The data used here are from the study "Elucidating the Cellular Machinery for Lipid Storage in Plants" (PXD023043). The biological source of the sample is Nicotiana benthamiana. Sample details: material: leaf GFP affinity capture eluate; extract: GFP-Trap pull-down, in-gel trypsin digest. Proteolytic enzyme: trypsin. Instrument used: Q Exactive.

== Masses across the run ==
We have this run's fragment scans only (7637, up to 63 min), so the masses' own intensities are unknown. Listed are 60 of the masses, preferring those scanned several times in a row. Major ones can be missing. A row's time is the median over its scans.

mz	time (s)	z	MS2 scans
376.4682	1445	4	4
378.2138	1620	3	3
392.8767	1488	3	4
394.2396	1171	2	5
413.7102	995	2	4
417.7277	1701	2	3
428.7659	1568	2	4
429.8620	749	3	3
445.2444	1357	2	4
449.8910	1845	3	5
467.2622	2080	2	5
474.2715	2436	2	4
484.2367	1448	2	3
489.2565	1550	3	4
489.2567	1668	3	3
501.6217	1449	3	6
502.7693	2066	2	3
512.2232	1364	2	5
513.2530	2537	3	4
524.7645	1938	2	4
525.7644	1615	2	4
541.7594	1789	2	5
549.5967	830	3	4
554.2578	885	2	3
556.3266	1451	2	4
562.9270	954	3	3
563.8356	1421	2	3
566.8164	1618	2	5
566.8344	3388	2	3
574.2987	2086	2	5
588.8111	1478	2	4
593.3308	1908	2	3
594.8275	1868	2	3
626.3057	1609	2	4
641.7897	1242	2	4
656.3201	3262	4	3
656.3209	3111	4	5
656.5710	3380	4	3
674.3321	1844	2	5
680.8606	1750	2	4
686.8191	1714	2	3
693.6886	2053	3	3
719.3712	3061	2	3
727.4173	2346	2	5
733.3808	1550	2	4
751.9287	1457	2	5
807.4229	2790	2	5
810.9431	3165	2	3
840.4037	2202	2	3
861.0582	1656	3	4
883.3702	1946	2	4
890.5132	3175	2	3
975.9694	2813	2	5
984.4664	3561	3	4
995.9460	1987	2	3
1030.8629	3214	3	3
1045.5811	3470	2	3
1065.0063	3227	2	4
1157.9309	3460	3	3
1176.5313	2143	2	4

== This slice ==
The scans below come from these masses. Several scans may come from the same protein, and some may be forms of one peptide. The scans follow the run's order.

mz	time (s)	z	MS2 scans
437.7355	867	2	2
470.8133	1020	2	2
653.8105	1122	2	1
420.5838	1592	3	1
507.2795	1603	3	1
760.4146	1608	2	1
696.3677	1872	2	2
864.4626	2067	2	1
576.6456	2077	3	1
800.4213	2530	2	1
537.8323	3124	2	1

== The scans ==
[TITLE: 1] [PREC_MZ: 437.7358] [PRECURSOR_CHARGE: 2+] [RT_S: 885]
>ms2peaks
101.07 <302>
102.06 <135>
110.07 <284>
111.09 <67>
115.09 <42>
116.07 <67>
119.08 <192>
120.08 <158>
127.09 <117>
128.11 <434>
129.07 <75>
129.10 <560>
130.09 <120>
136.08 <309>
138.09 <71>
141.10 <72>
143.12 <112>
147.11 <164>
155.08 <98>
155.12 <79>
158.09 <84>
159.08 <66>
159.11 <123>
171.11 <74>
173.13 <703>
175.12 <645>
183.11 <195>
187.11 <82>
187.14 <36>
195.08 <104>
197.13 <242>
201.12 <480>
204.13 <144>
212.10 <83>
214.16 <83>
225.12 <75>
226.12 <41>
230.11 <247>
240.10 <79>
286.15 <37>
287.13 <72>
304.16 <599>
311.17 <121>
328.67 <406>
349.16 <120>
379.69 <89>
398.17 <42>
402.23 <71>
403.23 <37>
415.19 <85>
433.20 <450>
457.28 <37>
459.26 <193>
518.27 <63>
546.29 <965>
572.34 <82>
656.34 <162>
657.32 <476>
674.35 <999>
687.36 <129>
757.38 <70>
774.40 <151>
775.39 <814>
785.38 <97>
Ion assignments:
674.35,y5+
546.29,y4+
775.39,y6+
173.13,a2+
175.12,y1+
304.16,y2+
201.12,b2+
657.32,y5-NH3+
433.20,y3+
328.67,y5-H2O++
101.07,immonium Q
230.11,int TQ
183.11,b2-H2O+
656.34,y5-H2O+
102.06,immonium E
311.17,b3-H2O+
379.69,y6-NH3++
415.19,y3-H2O+
158.09,y1-NH3+
212.10,int TQ-H2O
287.13,y2-NH3+
757.38,y6-H2O+
286.15,y2-H2O+
Shortlist: {"VTQLEER": "98%"}

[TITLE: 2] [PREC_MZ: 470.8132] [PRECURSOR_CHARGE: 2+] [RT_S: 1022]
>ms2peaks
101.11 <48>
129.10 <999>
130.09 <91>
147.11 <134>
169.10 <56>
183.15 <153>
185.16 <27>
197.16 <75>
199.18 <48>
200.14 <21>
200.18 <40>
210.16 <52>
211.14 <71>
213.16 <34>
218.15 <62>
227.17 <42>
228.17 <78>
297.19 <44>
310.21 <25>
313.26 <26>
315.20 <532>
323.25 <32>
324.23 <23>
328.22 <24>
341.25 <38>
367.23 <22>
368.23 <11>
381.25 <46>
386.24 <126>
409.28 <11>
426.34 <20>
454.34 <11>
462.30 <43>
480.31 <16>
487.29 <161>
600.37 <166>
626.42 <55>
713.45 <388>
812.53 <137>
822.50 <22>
Ion assignments:
129.10,y1-H2O+
315.20,y3+
713.45,y7+
600.37,y6+
487.29,y5+
812.53,y8+
147.11,y1+
386.24,y4+
130.09,y1-NH3+
228.17,b2+
211.14,b2-NH3+
218.15,y2+
169.10,int AP
626.42,b6+
210.16,b2-H2O+
199.18,int II-CO
101.11,a1+
297.19,y3-H2O+
462.30,precursor-NH3++
227.17,int II
200.18,a2+
341.25,b3+
213.16,int VI
323.25,b3-H2O+
185.16,int VI-CO
313.26,a3+
310.21,int IIT-H2O
328.22,int IIT
324.23,b3-NH3+
200.14,y2-H2O+
426.34,a4+
454.34,b4+
368.23,y4-H2O+
Shortlist: {"KVIITAPAK": "99%"}

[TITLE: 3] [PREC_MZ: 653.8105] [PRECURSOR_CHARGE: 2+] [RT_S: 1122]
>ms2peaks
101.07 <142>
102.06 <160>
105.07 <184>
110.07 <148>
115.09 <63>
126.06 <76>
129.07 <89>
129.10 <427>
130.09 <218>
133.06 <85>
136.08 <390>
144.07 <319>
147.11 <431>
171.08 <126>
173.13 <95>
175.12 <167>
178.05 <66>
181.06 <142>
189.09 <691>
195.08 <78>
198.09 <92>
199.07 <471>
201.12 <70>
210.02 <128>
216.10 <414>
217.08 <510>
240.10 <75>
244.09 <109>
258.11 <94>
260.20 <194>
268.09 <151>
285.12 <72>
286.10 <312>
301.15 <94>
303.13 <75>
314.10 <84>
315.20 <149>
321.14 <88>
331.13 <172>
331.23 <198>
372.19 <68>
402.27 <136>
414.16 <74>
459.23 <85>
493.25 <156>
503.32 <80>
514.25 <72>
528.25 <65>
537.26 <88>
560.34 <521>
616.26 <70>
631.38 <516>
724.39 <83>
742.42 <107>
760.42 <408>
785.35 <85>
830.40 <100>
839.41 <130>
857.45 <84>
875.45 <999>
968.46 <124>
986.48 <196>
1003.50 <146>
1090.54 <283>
Ion assignments:
875.45,y9+
189.09,a2+
560.34,y6+
631.38,y7+
217.08,b2+
199.07,b2-H2O+
147.11,y1+
129.10,y1-H2O+
216.10,int SQ
760.42,y8+
286.10,b3-H2O+
1090.54,y11+
130.09,y1-NH3+
331.23,y3+
986.48,y10-NH3+
260.20,y2+
331.13,int SQD
102.06,immonium E
493.25,y10-H2O++
1003.50,y10+
101.07,immonium Q
402.27,y4+
244.09,int QD
301.15,int AGTA
258.11,int EAG
198.09,int SQ-H2O
129.07,int AG
537.26,y11-NH3++
503.32,y5+
240.10,int EAG-H2O
414.16,b4-H2O+
Shortlist: {"DTSQDEAGTAAIK": "99%"}

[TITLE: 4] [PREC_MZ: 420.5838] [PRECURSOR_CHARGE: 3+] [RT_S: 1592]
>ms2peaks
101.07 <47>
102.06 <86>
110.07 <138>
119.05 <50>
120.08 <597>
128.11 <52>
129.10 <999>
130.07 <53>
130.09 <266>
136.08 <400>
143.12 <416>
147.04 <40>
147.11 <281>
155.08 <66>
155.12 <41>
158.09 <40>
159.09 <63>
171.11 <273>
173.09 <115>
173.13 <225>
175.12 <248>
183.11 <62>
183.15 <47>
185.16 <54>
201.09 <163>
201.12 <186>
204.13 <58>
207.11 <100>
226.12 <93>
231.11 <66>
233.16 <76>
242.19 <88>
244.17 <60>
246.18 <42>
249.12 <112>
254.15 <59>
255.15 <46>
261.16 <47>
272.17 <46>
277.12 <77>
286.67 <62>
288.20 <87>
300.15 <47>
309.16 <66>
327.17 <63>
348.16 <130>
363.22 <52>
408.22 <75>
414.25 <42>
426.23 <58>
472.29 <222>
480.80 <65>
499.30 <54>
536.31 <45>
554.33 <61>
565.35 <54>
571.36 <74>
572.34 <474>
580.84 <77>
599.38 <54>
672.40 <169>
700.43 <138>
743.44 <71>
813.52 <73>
Ion assignments:
129.10,y1-H2O+
120.08,immonium F
572.34,y6+
143.12,a2+
147.11,y1+
171.11,b2+
130.09,y1-NH3+
472.29,y9-NH3++
201.12,y4-NH3++
201.09,int AE
700.43,y7+
348.16,int AEF
173.09,int AT
249.12,int EF-CO
226.12,int PGA
242.19,int LK
102.06,immonium E
580.84,y11++
277.12,int EF
233.16,int FL-CO
813.52,y8+
155.08,int PG
480.80,y9++
327.17,int PGAT
286.67,y6++
554.33,y6-H2O+
426.23,int PGATV
300.15,b3+
261.16,int FL
536.31,y10-H2O++
246.18,y2+
Shortlist: {"VAEFLKPGATVK": "99%"}

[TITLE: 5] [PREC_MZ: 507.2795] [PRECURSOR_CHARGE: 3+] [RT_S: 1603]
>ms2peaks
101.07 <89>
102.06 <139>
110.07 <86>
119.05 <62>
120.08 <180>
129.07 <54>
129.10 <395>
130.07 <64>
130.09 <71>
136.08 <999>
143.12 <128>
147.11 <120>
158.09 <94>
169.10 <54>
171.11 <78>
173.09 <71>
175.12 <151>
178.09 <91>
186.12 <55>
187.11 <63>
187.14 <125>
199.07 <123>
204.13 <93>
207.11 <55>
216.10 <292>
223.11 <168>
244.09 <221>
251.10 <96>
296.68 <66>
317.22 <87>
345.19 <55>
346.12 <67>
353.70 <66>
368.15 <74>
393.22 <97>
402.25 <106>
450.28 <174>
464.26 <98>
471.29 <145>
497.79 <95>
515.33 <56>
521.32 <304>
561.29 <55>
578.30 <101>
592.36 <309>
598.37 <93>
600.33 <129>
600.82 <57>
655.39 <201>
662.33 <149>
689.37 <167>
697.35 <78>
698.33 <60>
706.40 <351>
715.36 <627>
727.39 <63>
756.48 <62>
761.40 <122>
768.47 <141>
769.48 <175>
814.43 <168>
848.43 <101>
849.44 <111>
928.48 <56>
Ion assignments:
715.36,b7+
129.10,y1-H2O+
706.40,y6+
592.36,y5+
521.32,y4+
120.08,immonium F
450.28,y3+
814.43,b8+
689.37,y6-NH3+
471.29,b5+
102.06,immonium E
600.33,b6+
147.11,y1+
697.35,b7-H2O+
130.09,y1-NH3+
353.70,y6++
296.68,y5++
698.33,b7-NH3+
928.48,b9+
186.12,b2+
345.19,y6-NH3++
169.10,b2-NH3+
Shortlist: {"KGITAEDVNAAFRK": "99%"}
Likely interfering peptide: YSVTEDLGK/2 at m/z 506.25, with y2+ 204.13, b2+ 251.10, y3+ 317.22, y5+ 561.29, y6+ 662.33, y7+ 761.40, y8+ 848.43

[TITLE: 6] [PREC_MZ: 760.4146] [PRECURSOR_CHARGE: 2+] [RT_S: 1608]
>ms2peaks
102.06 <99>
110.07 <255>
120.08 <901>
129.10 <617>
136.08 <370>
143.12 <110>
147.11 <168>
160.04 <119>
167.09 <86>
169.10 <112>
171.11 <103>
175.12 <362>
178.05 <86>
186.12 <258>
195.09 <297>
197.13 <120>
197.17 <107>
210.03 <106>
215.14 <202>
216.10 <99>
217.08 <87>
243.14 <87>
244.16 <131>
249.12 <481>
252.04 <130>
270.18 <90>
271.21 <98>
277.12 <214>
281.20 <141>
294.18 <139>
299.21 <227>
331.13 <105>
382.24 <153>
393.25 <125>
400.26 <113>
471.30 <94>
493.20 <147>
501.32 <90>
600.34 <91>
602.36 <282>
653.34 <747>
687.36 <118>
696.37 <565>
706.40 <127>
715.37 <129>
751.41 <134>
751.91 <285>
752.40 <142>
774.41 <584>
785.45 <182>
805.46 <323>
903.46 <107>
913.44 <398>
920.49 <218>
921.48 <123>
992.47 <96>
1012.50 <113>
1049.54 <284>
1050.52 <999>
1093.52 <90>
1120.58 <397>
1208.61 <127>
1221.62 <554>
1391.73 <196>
Same neutral mass as scan 5, at another charge and at about the same time. The peaks in common include scan 5's b2+, b5+, b6+, b7+, y1+ and y6+.
Ion assignments:
120.08,immonium F
129.10,y1-H2O+
696.37,y13++
1221.62,y11+
1120.58,y10+
805.46,y7+
751.91,precursor-NH3++
1049.54,y9+
186.12,b2+
299.21,b3+
920.49,y8+
1391.73,y13+
147.11,y1+
382.24,b4-H2O+
281.20,b3-H2O+
751.41,precursor-H2O++
715.37,b7+
706.40,y6+
687.36,b13++
400.26,b4+
169.10,b2-NH3+
102.06,immonium E
271.21,a3+
471.30,b5+
600.34,b6+
Shortlist: {"KGITAEDVNAAFRK": "99%"}

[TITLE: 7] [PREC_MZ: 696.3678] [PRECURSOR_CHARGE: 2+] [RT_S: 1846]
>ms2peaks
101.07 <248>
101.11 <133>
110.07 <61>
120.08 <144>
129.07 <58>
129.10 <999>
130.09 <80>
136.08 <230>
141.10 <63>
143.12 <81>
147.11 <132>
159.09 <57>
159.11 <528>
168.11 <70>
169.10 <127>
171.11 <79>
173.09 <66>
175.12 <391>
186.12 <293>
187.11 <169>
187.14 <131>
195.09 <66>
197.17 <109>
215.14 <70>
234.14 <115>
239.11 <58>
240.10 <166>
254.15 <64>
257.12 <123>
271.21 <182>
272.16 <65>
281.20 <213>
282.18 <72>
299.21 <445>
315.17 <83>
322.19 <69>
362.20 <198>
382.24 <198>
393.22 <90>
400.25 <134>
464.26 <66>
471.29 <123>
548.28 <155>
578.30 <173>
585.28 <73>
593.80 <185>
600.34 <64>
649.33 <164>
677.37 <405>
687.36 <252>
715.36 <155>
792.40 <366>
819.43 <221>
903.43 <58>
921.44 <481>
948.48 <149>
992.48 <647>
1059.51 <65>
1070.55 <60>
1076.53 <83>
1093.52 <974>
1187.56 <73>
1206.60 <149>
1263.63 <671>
Against scan 6, the neutral mass is about 128.09 Da lighter. The peaks in common include scan 6's b2+, b3+, b4+, b5+, b6+ and b7+. Moved by the same mass: scan 6's y6+ to 578.30 (y5+ here), y7+ to 677.37 (y6+ here), y8+ to 792.40 (y7+ here), y9+ to 921.44 (y8+ here), y10+ to 992.48 (y9+ here).
Ion assignments:
1093.52,y10+
1263.63,y12+
992.48,y9+
921.44,y8+
299.21,b3+
677.37,y6+
175.12,y1+
792.40,y7+
186.12,b2+
687.36,precursor-H2O++
281.20,b3-H2O+
382.24,b4-H2O+
271.21,a3+
578.30,y5+
715.36,b7+
1206.60,y11+
120.08,immonium F
400.25,b4+
101.11,a1+
187.14,int IT-CO
169.10,b2-NH3+
257.12,int NAA
471.29,b5+
393.22,y3+
143.12,int GI-CO
171.11,int GI
282.18,b3-NH3+
168.11,b2-H2O+
215.14,int IT
322.19,y2+
464.26,y4+
173.09,int TA
272.16,int GIT
254.15,int GIT-H2O
600.34,b6+
1070.55,b11+
903.43,y8-H2O+
Shortlist: {"KGITAEDVNAAFR": "99%"}

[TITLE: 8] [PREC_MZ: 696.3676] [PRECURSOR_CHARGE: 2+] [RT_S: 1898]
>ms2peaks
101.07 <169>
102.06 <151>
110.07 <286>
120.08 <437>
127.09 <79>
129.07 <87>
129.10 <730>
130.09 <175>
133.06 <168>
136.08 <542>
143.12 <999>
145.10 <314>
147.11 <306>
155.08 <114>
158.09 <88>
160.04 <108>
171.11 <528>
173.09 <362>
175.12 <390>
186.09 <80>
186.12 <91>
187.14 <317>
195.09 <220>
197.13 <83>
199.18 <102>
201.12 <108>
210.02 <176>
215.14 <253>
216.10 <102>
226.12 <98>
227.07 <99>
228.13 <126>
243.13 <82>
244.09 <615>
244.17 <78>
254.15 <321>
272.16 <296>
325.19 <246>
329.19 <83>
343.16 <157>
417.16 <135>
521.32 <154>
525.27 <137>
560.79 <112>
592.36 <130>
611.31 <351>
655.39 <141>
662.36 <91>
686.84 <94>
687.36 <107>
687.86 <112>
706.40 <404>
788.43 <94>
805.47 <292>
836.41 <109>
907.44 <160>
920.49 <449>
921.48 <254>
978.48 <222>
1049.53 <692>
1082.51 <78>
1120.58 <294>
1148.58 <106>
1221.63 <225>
Compared with scan 6, the neutral mass is about 128.09 Da lighter. Recurring here: that scan's y1+, y6+, y7+, y8+, y9+, y10+ and y11+. Shifted by that mass: that scan's b3+ to 171.11 (b2+ here), b4+ to 272.16 (b3+ here).
Ion assignments:
143.12,a2+
129.10,y1-H2O+
1049.53,y9+
171.11,b2+
920.49,y8+
120.08,immonium F
706.40,y6+
173.09,int TA
611.31,y11++
254.15,b3-H2O+
187.14,int IT-CO
145.10,int TA-CO
147.11,y1+
272.16,b3+
1120.58,y10+
805.47,y7+
215.14,int IT
325.19,b4-H2O+
1221.63,y11+
130.09,y1-NH3+
521.32,y4+
102.06,immonium E
525.27,y9++
417.16,int TAED
592.36,y5+
155.08,int TA-H2O
687.86,precursor-NH3++
560.79,y10++
687.36,precursor-H2O++
158.09,int NA-CO
197.13,int IT-H2O
186.09,int NA
244.17,a3+
Shortlist: {"GITAEDVNAAFRK": "99%"}

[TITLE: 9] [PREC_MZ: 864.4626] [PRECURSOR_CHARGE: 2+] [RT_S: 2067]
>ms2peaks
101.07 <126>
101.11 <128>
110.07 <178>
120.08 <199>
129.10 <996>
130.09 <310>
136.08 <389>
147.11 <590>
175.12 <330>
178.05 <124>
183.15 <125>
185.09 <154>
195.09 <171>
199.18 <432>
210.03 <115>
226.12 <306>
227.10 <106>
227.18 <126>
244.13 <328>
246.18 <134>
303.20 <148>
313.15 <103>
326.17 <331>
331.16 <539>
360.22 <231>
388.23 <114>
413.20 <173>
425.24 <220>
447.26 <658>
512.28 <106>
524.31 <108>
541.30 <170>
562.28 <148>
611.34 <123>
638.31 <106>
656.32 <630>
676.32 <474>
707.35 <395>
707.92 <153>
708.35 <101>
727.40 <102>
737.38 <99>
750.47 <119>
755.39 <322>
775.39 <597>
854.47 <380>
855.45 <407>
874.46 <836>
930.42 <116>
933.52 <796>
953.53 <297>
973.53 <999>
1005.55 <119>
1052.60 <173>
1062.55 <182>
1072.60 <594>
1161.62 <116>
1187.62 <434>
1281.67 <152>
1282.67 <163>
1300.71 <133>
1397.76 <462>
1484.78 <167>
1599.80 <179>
Ion assignments:
973.53,y10+
129.10,y1-H2O+
874.46,y9+
447.26,y5+
656.32,b6+
775.39,y8+
1072.60,y11+
147.11,y1+
331.16,b3+
676.32,y7+
1397.76,y14+
1187.62,y12+
855.45,precursor-H2O++
854.47,b8+
326.17,int PLD
244.13,b2+
755.39,b7+
130.09,y1-NH3+
226.12,b2-H2O+
953.53,b9+
360.22,y4+
425.24,int PLDV
1599.80,y16+
413.20,int DSPL
1052.60,b10+
541.30,b5+
1484.78,y15+
1282.67,b12+ M+1
185.09,int SP
1281.67,b12+
303.20,y3+
562.28,y6+
246.18,y2+
1300.71,y13+
101.11,a1+
524.31,int PLDVV
227.10,b2-NH3+
638.31,b6-H2O+
313.15,b3-H2O+
727.40,a7+
737.38,b7-H2O+
Shortlist: {"KDSPLDVVVVNDSGGVK": "99%"}

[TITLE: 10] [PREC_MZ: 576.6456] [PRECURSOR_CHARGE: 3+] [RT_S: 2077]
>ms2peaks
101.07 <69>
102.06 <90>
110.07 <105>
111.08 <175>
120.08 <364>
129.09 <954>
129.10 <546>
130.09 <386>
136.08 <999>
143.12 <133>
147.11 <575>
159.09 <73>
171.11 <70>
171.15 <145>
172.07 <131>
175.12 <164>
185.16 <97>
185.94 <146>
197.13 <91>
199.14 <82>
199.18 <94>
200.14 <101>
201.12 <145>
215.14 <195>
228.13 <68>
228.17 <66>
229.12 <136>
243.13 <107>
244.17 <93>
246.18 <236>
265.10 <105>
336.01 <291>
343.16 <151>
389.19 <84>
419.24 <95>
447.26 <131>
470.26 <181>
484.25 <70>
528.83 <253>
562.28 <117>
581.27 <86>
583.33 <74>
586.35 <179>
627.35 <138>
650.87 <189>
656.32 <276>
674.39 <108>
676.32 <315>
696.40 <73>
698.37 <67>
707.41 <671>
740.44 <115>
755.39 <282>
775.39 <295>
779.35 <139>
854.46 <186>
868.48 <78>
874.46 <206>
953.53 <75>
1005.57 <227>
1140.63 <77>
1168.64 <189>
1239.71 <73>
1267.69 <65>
Same neutral mass as scan 9, in a different charge state and at about the same time. Recurring here: scan 9's b9+, y1+, y2+, y5+, y6+, y7+, y8+ and y9+.
Ion assignments:
147.11,y1+
129.10,y1-H2O+
130.09,y1-NH3+
676.32,y7+
775.39,y8+
755.39,b7+
656.32,b6+
246.18,y2+
874.46,y9+
854.46,b8+
447.26,y5+
562.28,y6+
953.53,b9+
228.17,y2-H2O+
Shortlist: {"KDSPLDVVVVNDSGGVK": "99%"}

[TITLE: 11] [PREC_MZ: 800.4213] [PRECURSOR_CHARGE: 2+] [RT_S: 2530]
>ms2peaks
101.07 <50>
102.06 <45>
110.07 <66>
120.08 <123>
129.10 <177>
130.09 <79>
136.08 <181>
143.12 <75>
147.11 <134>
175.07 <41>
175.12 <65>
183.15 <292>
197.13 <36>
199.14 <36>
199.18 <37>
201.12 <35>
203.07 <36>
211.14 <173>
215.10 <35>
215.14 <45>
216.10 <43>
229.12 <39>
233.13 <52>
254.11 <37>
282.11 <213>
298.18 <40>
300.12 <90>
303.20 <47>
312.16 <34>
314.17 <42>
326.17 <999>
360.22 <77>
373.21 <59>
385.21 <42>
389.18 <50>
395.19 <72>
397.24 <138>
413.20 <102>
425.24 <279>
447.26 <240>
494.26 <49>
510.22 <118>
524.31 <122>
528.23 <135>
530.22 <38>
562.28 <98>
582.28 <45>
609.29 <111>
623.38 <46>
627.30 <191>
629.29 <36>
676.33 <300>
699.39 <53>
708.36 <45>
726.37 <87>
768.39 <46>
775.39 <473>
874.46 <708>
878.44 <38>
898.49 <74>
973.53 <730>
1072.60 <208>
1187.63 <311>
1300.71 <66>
Against scan 9, the neutral mass is about 128.08 Da lighter. The peaks in common include that scan's y6+, y7+, y8+, y9+, y10+, y11+, y12+ and y13+. Shifted by that mass: scan 9's b6+ to 528.23 (b5+ here), b7+ to 627.30 (b6+ here), b8+ to 726.37 (b7+ here).
Ion assignments:
326.17,int PLD
973.53,y10+
874.46,y9+
775.39,y8+
1187.63,y12+
676.33,y7+
183.15,int PL-CO
425.24,int PLDV
447.26,y5+
282.11,b3-H2O+
1072.60,y11+
627.30,b6+
129.10,y1-H2O+
211.14,int PL
528.23,b5+
147.11,y1+
524.31,int PLDVV
510.22,b5-H2O+
609.29,b6-H2O+
413.20,b4+
562.28,y6+
300.12,b3+
726.37,b7+
130.09,y1-NH3+
360.22,y4+
395.19,b4-H2O+
1300.71,y13+
699.39,y14++
303.20,y3+
623.38,int PLDVVV
708.36,b7-H2O+
314.17,int DVV
385.21,a4+
175.07,a2+
298.18,int SPL
229.12,int LD
199.14,int VV
203.07,b2+
201.12,int LD-CO
215.10,int DV
Shortlist: {"DSPLDVVVVNDSGGVK": "90%"}

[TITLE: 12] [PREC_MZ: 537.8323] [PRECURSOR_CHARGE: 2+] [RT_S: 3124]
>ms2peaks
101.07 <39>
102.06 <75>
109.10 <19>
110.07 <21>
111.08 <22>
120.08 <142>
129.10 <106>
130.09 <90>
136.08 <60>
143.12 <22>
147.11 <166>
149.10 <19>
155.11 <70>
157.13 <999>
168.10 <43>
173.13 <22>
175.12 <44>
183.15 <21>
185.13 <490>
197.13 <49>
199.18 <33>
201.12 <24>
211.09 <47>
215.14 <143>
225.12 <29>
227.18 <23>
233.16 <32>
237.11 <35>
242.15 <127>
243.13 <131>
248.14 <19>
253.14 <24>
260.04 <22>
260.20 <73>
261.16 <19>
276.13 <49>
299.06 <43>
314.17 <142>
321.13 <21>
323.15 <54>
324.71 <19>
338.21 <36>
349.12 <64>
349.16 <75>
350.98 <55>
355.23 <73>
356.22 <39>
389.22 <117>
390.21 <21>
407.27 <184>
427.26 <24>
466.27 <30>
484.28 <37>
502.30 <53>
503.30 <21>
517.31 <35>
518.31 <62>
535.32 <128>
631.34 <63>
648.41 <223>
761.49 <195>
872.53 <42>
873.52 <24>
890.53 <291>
Ion assignments:
157.13,a2+
185.13,b2+
890.53,y7+
648.41,y5+
761.49,y6+
407.27,y3+
147.11,y1+
215.14,int LE-CO
120.08,immonium F
314.17,b3+
243.13,int LE
535.32,y4+
242.15,int IQ
389.22,int IQF
129.10,y1-H2O+
130.09,y1-NH3+
102.06,immonium E
260.20,y2+
355.23,int IIQ
502.30,int IIQF
276.13,int QF
872.53,y7-H2O+
356.22,int LEI
101.07,immonium Q
484.28,int EIIQ
338.21,int LEI-H2O
517.31,y4-H2O+
199.18,int II-CO
233.16,int FL-CO
225.12,int LE-H2O
427.26,b4+
227.18,int II
261.16,int FL
248.14,int QF-CO
324.71,y5++
Shortlist: {"ALEIIQFLK": "99%"}

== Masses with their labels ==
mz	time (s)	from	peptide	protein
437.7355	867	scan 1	VTQLEER	Villin-3-like (A0A1U7YCN8)
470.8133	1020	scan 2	KVIITAPAK	GAPB
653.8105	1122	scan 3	DTSQDEAGTAAIK	Villin-3-like (A0A1U7YCN8)
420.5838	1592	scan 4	VAEFLKPGATVK	Villin-3-like (A0A1U7YCN8)
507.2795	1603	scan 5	KGITAEDVNAAFRK	GAPB
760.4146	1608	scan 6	KGITAEDVNAAFRK	GAPB
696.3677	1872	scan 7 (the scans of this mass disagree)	KGITAEDVNAAFR	GAPB
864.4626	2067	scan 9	KDSPLDVVVVNDSGGVK	GAPB
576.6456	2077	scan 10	KDSPLDVVVVNDSGGVK	GAPB
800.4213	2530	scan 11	DSPLDVVVVNDSGGVK	GAPB
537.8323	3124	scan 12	ALEIIQFLK	Villin-3-like (A0A1U7YCN8)

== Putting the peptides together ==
- Scans 1, 3, 4 and 12: 4 peptides of Villin-3-like (LOC104245759, A0A1U7YCN8, Nicotiana sylvestris). These scans cover residues 72-84, 192-200, 296-302 and 576-587 of its 950 residues.
- Scans 2, 5, 6, 7, 8, 9, 10 and 11: 6 peptides of Glyceraldehyde-3-phosphate dehydrogenase B, chloroplastic (GAPB, P09044, Nicotiana tabacum). These scans cover residues 77-93, 171-179 and 307-320 of its 438 residues.